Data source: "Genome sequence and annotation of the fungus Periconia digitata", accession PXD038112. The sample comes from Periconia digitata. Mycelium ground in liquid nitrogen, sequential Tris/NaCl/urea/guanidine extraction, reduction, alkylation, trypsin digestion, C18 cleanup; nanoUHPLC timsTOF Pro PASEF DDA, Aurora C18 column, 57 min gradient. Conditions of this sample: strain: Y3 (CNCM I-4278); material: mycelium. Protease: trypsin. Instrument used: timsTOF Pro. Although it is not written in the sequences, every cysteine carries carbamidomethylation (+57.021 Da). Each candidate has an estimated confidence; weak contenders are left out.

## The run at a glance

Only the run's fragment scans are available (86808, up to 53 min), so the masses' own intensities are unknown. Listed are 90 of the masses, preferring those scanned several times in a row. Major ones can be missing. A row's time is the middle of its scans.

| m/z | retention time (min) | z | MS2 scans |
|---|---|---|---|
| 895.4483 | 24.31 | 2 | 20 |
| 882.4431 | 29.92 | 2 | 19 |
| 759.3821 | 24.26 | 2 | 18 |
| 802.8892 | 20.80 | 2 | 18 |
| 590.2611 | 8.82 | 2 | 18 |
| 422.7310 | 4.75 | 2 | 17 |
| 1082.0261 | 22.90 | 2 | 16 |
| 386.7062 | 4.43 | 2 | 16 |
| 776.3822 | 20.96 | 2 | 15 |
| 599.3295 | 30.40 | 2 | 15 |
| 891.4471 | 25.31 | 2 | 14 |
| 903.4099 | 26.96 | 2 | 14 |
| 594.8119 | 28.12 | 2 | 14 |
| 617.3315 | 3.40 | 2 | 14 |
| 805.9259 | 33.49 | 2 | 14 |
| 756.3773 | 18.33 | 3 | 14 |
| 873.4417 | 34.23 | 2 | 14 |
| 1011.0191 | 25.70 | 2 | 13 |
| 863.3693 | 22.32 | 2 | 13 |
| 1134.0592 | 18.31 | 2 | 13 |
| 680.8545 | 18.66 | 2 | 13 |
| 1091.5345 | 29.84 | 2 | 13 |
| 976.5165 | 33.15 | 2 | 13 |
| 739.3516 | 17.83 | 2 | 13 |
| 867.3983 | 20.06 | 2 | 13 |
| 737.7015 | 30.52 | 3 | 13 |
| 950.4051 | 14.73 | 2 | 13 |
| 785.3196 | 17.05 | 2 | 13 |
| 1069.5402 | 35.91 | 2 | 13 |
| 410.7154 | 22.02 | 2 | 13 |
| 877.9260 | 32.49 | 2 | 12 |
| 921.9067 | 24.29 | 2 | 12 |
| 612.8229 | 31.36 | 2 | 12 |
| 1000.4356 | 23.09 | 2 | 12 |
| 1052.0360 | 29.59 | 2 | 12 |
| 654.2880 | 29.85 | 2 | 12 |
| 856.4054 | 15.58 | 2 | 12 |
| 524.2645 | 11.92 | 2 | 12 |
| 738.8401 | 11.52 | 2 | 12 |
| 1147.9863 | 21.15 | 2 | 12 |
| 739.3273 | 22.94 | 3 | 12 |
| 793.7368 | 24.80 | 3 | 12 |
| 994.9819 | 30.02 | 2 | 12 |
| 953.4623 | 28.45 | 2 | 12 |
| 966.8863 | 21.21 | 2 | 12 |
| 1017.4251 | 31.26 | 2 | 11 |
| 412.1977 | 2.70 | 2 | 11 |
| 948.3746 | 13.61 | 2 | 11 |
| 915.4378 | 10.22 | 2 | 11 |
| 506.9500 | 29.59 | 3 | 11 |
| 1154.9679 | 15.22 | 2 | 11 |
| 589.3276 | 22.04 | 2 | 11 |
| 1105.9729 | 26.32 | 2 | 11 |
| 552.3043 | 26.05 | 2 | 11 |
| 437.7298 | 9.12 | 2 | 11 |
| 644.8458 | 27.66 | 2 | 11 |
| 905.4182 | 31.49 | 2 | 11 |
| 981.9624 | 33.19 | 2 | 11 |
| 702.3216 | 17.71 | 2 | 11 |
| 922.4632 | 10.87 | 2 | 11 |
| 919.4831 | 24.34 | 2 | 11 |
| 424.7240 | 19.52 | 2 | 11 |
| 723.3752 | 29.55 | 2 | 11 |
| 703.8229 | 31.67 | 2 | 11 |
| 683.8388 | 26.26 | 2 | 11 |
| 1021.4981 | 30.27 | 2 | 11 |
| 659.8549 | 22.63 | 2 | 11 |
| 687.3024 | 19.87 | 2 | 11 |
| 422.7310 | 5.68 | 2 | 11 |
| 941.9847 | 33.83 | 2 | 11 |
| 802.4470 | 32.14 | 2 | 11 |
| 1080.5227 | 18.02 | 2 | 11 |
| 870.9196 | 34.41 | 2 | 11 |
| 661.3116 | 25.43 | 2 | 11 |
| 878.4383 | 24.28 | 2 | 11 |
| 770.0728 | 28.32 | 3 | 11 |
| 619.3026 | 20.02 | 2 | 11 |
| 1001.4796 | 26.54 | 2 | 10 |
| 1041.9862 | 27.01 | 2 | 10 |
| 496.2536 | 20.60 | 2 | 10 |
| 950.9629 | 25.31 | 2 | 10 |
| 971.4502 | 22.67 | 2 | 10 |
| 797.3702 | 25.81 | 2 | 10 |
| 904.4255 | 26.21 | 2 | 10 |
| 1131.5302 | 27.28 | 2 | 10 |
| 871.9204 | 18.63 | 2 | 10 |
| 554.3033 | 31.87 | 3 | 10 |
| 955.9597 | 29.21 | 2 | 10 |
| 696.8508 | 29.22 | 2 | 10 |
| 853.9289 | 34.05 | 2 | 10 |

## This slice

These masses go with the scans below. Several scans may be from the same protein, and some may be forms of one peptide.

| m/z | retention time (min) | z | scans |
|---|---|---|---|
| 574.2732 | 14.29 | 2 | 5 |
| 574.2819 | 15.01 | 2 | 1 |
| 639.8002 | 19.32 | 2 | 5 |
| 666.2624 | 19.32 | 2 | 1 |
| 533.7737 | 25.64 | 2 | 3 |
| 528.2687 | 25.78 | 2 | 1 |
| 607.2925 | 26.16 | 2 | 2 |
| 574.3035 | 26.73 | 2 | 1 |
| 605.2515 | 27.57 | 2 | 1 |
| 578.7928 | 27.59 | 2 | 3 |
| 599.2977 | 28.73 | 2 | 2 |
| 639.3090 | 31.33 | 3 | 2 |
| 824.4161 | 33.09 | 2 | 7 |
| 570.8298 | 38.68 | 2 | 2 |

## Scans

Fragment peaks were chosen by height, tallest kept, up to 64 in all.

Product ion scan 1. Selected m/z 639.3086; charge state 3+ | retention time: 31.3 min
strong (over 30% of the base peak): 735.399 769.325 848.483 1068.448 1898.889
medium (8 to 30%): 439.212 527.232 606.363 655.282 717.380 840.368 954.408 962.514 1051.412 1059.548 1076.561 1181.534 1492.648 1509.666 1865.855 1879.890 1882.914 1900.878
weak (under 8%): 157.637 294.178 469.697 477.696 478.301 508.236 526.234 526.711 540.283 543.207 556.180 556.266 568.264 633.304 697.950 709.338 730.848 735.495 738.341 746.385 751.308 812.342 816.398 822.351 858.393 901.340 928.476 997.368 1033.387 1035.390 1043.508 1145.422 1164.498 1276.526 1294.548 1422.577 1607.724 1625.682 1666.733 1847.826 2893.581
Peak labels: y2 (294.178), b4 (439.212), y4 (478.301), b5-18 (508.236), b5 (526.234), y5 (606.363), parent-18^3 (633.304), b6 (655.282), y6-18 (717.380), y13-17^2 (730.848), y6 (735.399), b7-18 (751.308), b7 (769.325), b8-18 (822.351), b8 (840.368), y7 (848.483), b9 (954.408), y8 (962.514), b10-17 (1051.412), y9-17 (1059.548), b10 (1068.448), y9 (1076.561), b11-17 (1164.498), b11 (1181.534), b14-17 (1492.648), b14 (1509.666)
Best candidate: HMGLSENANNIEQAIFK (confidence 99%)
From: Isocitrate dehydrogenase [NAD] subunit 2, mitochondrial (PDIGIT_LOCUS154, A0A9W4XFY5)

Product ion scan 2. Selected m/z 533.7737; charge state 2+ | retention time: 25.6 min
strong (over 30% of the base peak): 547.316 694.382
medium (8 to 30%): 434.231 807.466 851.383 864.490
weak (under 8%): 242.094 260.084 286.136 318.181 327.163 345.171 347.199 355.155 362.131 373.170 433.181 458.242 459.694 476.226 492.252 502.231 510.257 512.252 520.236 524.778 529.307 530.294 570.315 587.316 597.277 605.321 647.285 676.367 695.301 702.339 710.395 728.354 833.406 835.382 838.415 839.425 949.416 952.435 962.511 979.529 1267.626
Peak labels: b3 (260.084), internal DGL (286.136), internal GLF (318.181), y3 (347.199), b4-18 (355.155), b4 (373.170), y4 (434.231), b5-18 (502.231), b5 (520.236), parent-18^2 (524.778), y5-18 (529.307), y5-17 (530.294), y5 (547.316), y6-18 (676.367), y6 (694.382), b7-18 (702.339), y7 (807.466), y8 (864.490), y9 (979.529)
Best candidate: SDGLFLSTAR (confidence 99%)
From: Isocitrate dehydrogenase [NAD] subunit 2, mitochondrial (PDIGIT_LOCUS154, A0A9W4XFY5)

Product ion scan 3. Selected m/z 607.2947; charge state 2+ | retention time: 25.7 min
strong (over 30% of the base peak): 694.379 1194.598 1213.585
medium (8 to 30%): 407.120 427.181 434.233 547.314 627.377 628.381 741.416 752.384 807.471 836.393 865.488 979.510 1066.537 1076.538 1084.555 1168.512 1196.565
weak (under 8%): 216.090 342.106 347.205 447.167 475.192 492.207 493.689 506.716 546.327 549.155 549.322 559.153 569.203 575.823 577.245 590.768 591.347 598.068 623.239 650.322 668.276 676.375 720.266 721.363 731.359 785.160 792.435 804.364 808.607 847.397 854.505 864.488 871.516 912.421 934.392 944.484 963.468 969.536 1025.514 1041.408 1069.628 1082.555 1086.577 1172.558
Relative to scan 2, the neutral mass is about 147.04 Da heavier. Recurring here: scan 2's y3, y4, y5, y6, y7, y8 and y9. Shifted by that mass: that scan's b3 to 407.120 (b4 here).
Peak labels: y3 (347.205), b4 (407.120), y4 (434.233), y5 (547.314), y6-18 (676.375), y6 (694.379), y7 (807.471), y8 (864.488), y9 (979.510), y10 (1066.537), parent (1213.585)
Best candidate: M[Oxidation]SDGLFLSTAR (confidence 99%)
From: Isocitrate dehydrogenase [NAD] subunit 2, mitochondrial (PDIGIT_LOCUS154, A0A9W4XFY5)

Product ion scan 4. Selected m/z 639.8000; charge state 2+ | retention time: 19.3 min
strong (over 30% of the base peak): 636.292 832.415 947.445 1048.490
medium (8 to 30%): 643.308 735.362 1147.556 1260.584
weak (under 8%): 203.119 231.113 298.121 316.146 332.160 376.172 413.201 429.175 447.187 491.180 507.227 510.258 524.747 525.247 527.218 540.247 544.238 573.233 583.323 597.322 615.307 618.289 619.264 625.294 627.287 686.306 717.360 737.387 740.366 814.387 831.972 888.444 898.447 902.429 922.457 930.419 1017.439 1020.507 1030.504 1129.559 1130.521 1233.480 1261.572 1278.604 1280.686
Peak labels: a2 (203.119), b2 (231.113), internal VTD (316.146), b3 (332.160), internal VTDP (413.201), b4-18 (429.175), b4 (447.187), y9^2 (524.747), b5 (544.238), y5-18 (618.289), y5-17 (619.264), b6-18 (625.294), y5 (636.292), b6 (643.308), internal PVPYND (686.306), y6-18 (717.360), y6 (735.362), b7 (740.366), y7 (832.415), y8-17 (930.419), y8 (947.445), y9 (1048.490), y10-18 (1129.559), y10-17 (1130.521), y10 (1147.556)
Best candidate: MVTDPVPYNDK (confidence 99%)
From: Isocitrate dehydrogenase [NAD] subunit 2, mitochondrial (PDIGIT_LOCUS154, A0A9W4XFY5)

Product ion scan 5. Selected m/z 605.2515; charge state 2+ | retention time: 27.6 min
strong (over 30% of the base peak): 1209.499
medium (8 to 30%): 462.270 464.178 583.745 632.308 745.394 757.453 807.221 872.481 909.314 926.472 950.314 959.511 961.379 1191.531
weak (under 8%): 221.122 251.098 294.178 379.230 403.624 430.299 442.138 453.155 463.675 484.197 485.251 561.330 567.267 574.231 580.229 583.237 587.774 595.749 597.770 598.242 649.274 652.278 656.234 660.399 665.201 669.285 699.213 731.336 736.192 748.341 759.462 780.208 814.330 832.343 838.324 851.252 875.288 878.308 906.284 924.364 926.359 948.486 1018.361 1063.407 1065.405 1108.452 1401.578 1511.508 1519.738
Peak labels: y4 (430.299), y5-18 (580.229), y5 (598.242), y6 (669.285), b6 (780.208), y7-18 (814.330), y7 (832.343), b7 (851.252), b8 (950.314), y8 (961.379), b9 (1063.407), y9 (1108.452), parent (1209.499)
Best candidate: TFEYADAVIK with an iron(III) ion in place of three protons (+52.911 Da); the site is not settled (confidence 40%); or none of these (confidence 60%)
From: Isocitrate dehydrogenase [NAD] subunit 2, mitochondrial (PDIGIT_LOCUS154, A0A9W4XFY5), if the peptide is right

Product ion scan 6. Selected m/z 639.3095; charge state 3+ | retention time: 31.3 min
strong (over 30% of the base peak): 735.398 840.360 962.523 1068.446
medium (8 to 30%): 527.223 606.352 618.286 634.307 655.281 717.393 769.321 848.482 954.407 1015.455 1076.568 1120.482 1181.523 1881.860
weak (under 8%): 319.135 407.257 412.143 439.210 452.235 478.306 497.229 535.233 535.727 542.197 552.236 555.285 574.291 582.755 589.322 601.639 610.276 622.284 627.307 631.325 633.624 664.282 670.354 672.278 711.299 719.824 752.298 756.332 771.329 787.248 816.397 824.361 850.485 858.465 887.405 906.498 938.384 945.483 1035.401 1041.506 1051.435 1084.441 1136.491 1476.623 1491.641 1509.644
Same precursor as scan 1 and at about the same time. Shared peaks include scan 1's b11, b14, y4, y5, y6, y7, y8 and y9.
Peak labels: b6-18^2 (319.135), y3 (407.257), b4 (439.210), y4 (478.306), b11-17^2 (582.755), y5-17 (589.322), y5 (606.352), y11^2 (631.325), b6 (655.281), b13-17^2 (711.299), y6-18 (717.393), b13^2 (719.824), y6 (735.398), b7-17 (752.298), b7 (769.321), b8 (840.360), y7 (848.482), y8-17 (945.483), b9 (954.407), y8 (962.523), b10-17 (1051.435), b10 (1068.446), y9 (1076.568), b11 (1181.523), b14-18 (1491.641), b14 (1509.644)
Best candidate: HMGLSENANNIEQAIFK (confidence 99%)
From: Isocitrate dehydrogenase [NAD] subunit 2, mitochondrial (PDIGIT_LOCUS154, A0A9W4XFY5)

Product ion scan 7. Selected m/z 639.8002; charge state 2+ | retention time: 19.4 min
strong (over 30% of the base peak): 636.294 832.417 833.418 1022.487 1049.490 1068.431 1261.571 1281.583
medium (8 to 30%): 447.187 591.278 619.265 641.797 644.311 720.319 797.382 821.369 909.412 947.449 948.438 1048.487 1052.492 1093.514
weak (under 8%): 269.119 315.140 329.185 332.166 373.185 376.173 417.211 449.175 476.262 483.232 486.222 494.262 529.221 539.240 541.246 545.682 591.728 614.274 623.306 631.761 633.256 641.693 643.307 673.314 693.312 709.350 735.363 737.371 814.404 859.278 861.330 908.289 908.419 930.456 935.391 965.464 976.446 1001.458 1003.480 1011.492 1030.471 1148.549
Same precursor as scan 4 and at about the same time. The peaks in common include that scan's b4, b6, y5, y6, y7, y8 and y9.
Peak labels: b4 (447.187), y4 (539.240), y5-17 (619.265), y5 (636.294), b6 (643.307), y6 (735.363), y7-18 (814.404), y7 (832.417), y8 (947.449), y9-18 (1030.471), y9 (1048.487)
Best candidate: MVTDPVPYNDK (confidence 99%)
From: Isocitrate dehydrogenase [NAD] subunit 2, mitochondrial (PDIGIT_LOCUS154, A0A9W4XFY5)

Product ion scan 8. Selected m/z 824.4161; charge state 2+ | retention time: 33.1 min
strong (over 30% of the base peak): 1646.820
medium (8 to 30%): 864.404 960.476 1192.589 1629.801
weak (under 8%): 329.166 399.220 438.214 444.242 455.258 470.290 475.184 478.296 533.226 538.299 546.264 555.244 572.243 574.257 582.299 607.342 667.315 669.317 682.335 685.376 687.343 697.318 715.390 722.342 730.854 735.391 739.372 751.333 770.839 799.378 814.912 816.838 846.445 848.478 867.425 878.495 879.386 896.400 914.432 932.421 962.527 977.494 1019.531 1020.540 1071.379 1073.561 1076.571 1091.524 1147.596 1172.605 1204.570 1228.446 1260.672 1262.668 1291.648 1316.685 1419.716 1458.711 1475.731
Relative to scan 1, this peptide measures about 268.09 Da lighter. The peaks in common include scan 1's y4, y6, y7, y8 and y9.
Peak labels: y4 (478.296), b6-17 (555.244), y12-17^2 (687.343), y13-17^2 (730.854), y6 (735.391), y13^2 (739.372), y7 (848.478), b9-17 (896.400), y8 (962.527), y9 (1076.571), y10 (1147.596)
Best candidate: GLSENANNIEQAIFK (confidence 90%)
From: Isocitrate dehydrogenase [NAD] subunit 2, mitochondrial (PDIGIT_LOCUS154, A0A9W4XFY5)

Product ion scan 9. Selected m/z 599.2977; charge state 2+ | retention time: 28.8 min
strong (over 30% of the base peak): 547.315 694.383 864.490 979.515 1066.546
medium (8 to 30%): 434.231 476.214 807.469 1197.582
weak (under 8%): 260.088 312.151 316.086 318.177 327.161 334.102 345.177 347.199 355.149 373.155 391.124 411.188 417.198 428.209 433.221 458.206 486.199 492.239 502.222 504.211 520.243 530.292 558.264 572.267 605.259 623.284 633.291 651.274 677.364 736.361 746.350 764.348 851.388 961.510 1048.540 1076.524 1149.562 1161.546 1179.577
Compared with scan 3, the neutral mass is about 15.99 Da lighter. Recurring here: that scan's y3, y4, y5, y6, y7, y8, y9 and y10. Moved by the same mass: scan 3's b4 to 391.124.
Peak labels: internal GLF (318.177), b3 (334.102), y3 (347.199), b4 (391.124), y4-17 (417.198), y4 (434.231), a5 (476.214), b5-18 (486.199), b5 (504.211), y5-17 (530.292), y5 (547.315), a6 (623.284), b6 (651.274), y6-17 (677.364), y6 (694.383), a7 (736.361), b7-18 (746.350), b7 (764.348), y7 (807.469), b8 (851.388), y8 (864.490), y9-18 (961.510), y9 (979.515), y10-18 (1048.540), y10 (1066.546), parent (1197.582)
Best candidate: MSDGLFLSTAR (confidence 99%)
From: Isocitrate dehydrogenase [NAD] subunit 2, mitochondrial (PDIGIT_LOCUS154, A0A9W4XFY5)

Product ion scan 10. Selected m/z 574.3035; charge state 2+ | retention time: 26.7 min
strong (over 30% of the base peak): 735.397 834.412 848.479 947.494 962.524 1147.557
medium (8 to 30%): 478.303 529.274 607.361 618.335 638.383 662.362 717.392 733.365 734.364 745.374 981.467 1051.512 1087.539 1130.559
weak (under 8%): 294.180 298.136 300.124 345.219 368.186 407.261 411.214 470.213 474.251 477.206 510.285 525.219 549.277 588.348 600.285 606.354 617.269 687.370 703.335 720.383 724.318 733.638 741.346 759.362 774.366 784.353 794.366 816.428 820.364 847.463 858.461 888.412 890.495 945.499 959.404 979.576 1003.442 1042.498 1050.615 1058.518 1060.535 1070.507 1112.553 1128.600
Against scan 8, this peptide measures about 500.23 Da lighter. Recurring here: that scan's y4, y6, y7 and y8.
Peak labels: y2 (294.180), b3 (300.124), y3 (407.261), y4 (478.303), b5-17 (525.219), y5 (606.354), y6-18 (717.392), b7-17 (724.318), y6 (735.397), b7 (741.346), y7 (848.479), y8-17 (945.499), y8 (962.524)
Best candidate: ANNIEQAIFK (confidence 99%)
From: Isocitrate dehydrogenase [NAD] subunit 2, mitochondrial (PDIGIT_LOCUS154, A0A9W4XFY5)

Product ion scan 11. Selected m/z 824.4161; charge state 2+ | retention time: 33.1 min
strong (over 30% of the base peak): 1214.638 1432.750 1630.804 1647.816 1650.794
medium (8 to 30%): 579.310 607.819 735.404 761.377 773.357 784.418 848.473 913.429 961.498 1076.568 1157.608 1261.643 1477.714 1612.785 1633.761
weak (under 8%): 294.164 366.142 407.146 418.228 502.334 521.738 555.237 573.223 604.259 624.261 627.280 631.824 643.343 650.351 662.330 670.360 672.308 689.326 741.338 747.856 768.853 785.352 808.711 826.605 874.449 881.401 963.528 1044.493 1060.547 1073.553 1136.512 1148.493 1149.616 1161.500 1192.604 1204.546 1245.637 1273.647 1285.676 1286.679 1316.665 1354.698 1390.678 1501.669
The same precursor as scan 8 and at about the same time. Shared peaks include that scan's y6, y7 and y9.
Peak labels: b6-17 (555.237), y6 (735.404), y7 (848.473), b9 (913.429), y9 (1076.568), y11 (1261.643), y12 (1390.678), y13 (1477.714), parent (1647.816)
Best candidate: GLSENANNIEQAIFK (confidence 90%)
From: Isocitrate dehydrogenase [NAD] subunit 2, mitochondrial (PDIGIT_LOCUS154, A0A9W4XFY5)

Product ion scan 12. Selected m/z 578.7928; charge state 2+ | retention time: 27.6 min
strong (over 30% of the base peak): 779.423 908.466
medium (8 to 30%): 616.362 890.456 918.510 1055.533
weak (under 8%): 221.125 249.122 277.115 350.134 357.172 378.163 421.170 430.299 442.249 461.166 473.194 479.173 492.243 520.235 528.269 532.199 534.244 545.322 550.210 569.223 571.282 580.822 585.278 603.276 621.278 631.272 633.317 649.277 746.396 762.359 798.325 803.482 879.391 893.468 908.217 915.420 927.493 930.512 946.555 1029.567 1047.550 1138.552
Peak labels: a2 (221.125), b2 (249.122), internal FE (277.115), internal YAD (350.134), internal ADAV (357.172), b3 (378.163), internal YADA (421.170), y4 (430.299), internal EYAD (479.173), y9^2 (528.269), y5 (545.322), y6 (616.362), y7 (779.423), b7 (798.325), y8-18 (890.456), y8 (908.466), y9 (1055.533)
Best candidate: TFEYADAVIK (confidence 99%)
From: Isocitrate dehydrogenase [NAD] subunit 2, mitochondrial (PDIGIT_LOCUS154, A0A9W4XFY5)

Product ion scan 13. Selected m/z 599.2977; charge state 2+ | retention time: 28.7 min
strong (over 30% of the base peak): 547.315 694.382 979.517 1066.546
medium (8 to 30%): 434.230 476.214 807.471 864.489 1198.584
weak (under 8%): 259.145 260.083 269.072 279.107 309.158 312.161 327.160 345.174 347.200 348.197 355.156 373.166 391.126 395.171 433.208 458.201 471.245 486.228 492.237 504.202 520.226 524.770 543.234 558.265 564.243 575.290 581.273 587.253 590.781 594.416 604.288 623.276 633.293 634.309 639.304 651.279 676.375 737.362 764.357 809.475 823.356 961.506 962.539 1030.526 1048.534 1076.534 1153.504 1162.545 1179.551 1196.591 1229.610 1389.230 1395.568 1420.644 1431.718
The same precursor as scan 9 and at about the same time. Recurring here: that scan's y3, y4, y5, y6, y7, y8, y9 and y10.
Peak labels: y3 (347.200), b4 (391.126), internal DGLF (433.208), y4 (434.230), a5 (476.214), b5 (504.202), y10-18^2 (524.770), y5 (547.315), parent-17^2 (590.781), b6 (651.279), y6-18 (676.375), y6 (694.382), b7 (764.357), y7 (807.471), y8 (864.489), y9-18 (961.506), y9 (979.517), y10-18 (1048.534), y10 (1066.546)
Best candidate: MSDGLFLSTAR (confidence 99%)
From: Isocitrate dehydrogenase [NAD] subunit 2, mitochondrial (PDIGIT_LOCUS154, A0A9W4XFY5)

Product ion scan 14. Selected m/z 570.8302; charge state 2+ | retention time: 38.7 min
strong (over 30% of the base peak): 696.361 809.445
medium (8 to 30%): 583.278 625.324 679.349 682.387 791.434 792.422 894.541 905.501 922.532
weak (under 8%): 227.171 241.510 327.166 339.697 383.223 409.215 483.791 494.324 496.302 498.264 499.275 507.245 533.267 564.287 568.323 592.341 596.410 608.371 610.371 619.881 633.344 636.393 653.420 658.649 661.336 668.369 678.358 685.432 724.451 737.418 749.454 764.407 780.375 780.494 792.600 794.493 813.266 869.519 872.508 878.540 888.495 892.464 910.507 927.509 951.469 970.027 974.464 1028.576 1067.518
Peak labels: b4-18 (409.215), b6 (625.324), a7 (668.369), b7-18 (678.358), b7-17 (679.349), b7 (696.361), b8-18 (791.434), b8-17 (792.422), b8 (809.445), a9 (894.541), b9-17 (905.501), b9 (922.532)
Best candidate: QLANPTALLLS (confidence 45%); or none of these (confidence 55%)
From: Isocitrate dehydrogenase [NAD] subunit 2, mitochondrial (PDIGIT_LOCUS154, A0A9W4XFY5), if the peptide is right

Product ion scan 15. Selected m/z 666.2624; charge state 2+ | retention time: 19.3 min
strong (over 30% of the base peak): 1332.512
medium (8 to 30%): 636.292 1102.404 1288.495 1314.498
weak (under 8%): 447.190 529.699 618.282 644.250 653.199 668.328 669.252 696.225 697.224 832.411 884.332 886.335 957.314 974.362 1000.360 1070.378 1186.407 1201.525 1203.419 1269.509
Peak labels: y5-18 (618.282), y5 (636.292), b6 (696.225), y7 (832.411), y8 (1000.360), b9 (1070.378)
Best candidate: MVTDPVPYNDK with an iron(III) ion in place of three protons (+52.911 Da) (unlocalised) (confidence 40%); or none of these (confidence 60%)
From: Isocitrate dehydrogenase [NAD] subunit 2, mitochondrial (PDIGIT_LOCUS154, A0A9W4XFY5), if the peptide is right

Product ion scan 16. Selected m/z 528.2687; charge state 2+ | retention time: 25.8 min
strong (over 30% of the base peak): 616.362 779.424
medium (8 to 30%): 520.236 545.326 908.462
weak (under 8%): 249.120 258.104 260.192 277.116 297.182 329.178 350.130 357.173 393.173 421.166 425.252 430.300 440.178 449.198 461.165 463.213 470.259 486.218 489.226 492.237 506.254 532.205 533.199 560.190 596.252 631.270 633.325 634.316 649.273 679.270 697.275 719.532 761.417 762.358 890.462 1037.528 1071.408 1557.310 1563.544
Compared with scan 12, this peptide measures about 101.05 Da lighter. The peaks in common include scan 12's y4, y5, y6, y7 and y8. Moved by the same mass: scan 12's b3 to 277.116 (b2 here), b7 to 697.275 (b6 here).
Peak labels: a2 (249.120), internal ADA (258.104), y2 (260.192), b2 (277.116), internal YAD (350.130), internal ADAV (357.173), internal YADA (421.166), y4 (430.300), b3 (440.178), y5 (545.326), y6 (616.362), b6-18 (679.270), b6 (697.275), y7-18 (761.417), y7 (779.424), y8-18 (890.462), y8 (908.462)
Best candidate: FEYADAVIK (confidence 99%)
From: Isocitrate dehydrogenase [NAD] subunit 2, mitochondrial (PDIGIT_LOCUS154, A0A9W4XFY5)

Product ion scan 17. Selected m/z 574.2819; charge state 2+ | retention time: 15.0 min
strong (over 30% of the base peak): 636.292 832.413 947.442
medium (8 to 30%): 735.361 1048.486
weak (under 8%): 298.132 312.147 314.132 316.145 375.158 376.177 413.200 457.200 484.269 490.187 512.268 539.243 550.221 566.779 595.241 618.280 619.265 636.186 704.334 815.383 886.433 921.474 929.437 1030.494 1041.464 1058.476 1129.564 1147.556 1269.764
Compared with scan 4, the neutral mass is about 131.04 Da lighter. Shared peaks include scan 4's y5, y6, y7, y8 and y9. Moved by the same mass: scan 4's b4 to 316.145 (b3 here), b5 to 413.200 (b4 here), b6 to 512.268 (b5 here).
Peak labels: b3-18 (298.132), internal TDP (314.132), b3 (316.145), y3 (376.177), b4 (413.200), a5 (484.269), internal PYND (490.187), b5 (512.268), y4 (539.243), y5-18 (618.280), y5-17 (619.265), y5 (636.292), y6 (735.361), y7-17 (815.383), y7 (832.413), b8 (886.433), y8-18 (929.437), y8 (947.442), y9 (1048.486), parent (1147.556)
Best candidate: VTDPVPYNDK (confidence 99%)
From: Isocitrate dehydrogenase [NAD] subunit 2, mitochondrial (PDIGIT_LOCUS154, A0A9W4XFY5)

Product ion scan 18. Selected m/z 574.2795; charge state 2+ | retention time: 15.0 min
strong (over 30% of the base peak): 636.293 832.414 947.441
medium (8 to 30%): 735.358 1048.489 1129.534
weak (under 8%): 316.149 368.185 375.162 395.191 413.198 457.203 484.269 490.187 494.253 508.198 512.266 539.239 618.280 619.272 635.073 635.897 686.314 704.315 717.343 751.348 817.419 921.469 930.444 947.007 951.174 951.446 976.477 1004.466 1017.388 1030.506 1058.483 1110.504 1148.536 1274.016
The same precursor as scan 17 and at about the same time. Recurring here: scan 17's b4, b5, y4, y5, y6, y7, y8 and y9.
Peak labels: b3 (316.149), y6^2 (368.185), internal PYN (375.162), b4-18 (395.191), b4 (413.198), a5 (484.269), internal PYND (490.187), b5-18 (494.253), b5 (512.266), y4 (539.239), y5-18 (618.280), y5-17 (619.272), y5 (636.293), y6-18 (717.343), y6 (735.358), y7 (832.414), y8 (947.441), y9 (1048.489)
Best candidate: VTDPVPYNDK (confidence 99%)
From: Isocitrate dehydrogenase [NAD] subunit 2, mitochondrial (PDIGIT_LOCUS154, A0A9W4XFY5)

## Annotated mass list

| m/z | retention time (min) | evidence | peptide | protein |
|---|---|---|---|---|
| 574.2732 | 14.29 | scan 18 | VTDPVPYNDK | Isocitrate dehydrogenase [NAD] subunit 2, mitochondrial (A0A9W4XFY5) |
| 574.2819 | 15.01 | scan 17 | VTDPVPYNDK | Isocitrate dehydrogenase [NAD] subunit 2, mitochondrial (A0A9W4XFY5) |
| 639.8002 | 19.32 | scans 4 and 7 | MVTDPVPYNDK | Isocitrate dehydrogenase [NAD] subunit 2, mitochondrial (A0A9W4XFY5) |
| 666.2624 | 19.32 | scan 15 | MVTDPVPYNDK with an iron(III) ion in place of three protons (+52.911 Da); the site is not settled (only a guess) | Isocitrate dehydrogenase [NAD] subunit 2, mitochondrial (A0A9W4XFY5), if the peptide is right |
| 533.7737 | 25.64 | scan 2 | SDGLFLSTAR | Isocitrate dehydrogenase [NAD] subunit 2, mitochondrial (A0A9W4XFY5) |
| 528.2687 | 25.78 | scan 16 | FEYADAVIK | Isocitrate dehydrogenase [NAD] subunit 2, mitochondrial (A0A9W4XFY5) |
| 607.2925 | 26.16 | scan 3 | M[Oxidation]SDGLFLSTAR | Isocitrate dehydrogenase [NAD] subunit 2, mitochondrial (A0A9W4XFY5) |
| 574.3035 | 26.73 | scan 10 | ANNIEQAIFK | Isocitrate dehydrogenase [NAD] subunit 2, mitochondrial (A0A9W4XFY5) |
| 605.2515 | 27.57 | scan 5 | TFEYADAVIK with an iron(III) ion in place of three protons (+52.911 Da); the site is not settled (only a guess) | Isocitrate dehydrogenase [NAD] subunit 2, mitochondrial (A0A9W4XFY5), if the peptide is right |
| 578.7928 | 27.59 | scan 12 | TFEYADAVIK | Isocitrate dehydrogenase [NAD] subunit 2, mitochondrial (A0A9W4XFY5) |
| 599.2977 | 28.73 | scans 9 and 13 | MSDGLFLSTAR | Isocitrate dehydrogenase [NAD] subunit 2, mitochondrial (A0A9W4XFY5) |
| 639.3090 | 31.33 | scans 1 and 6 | HMGLSENANNIEQAIFK | Isocitrate dehydrogenase [NAD] subunit 2, mitochondrial (A0A9W4XFY5) |
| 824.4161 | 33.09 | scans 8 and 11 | GLSENANNIEQAIFK | Isocitrate dehydrogenase [NAD] subunit 2, mitochondrial (A0A9W4XFY5) |
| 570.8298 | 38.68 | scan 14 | QLANPTALLLS (only a guess) | Isocitrate dehydrogenase [NAD] subunit 2, mitochondrial (A0A9W4XFY5), if the peptide is right |

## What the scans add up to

- Scans 1, 2, 3, 4, 6, 7, 8, 9, 10, 11, 12, 13, 16, 17 and 18: 9 peptides of Isocitrate dehydrogenase [NAD] subunit 2, mitochondrial (PDIGIT_LOCUS154, A0A9W4XFY5). These scans cover residues 226-236, 259-269, 338-354 and 372-381 of its 384 residues. Scans 5, 14 and 15 may belong here too.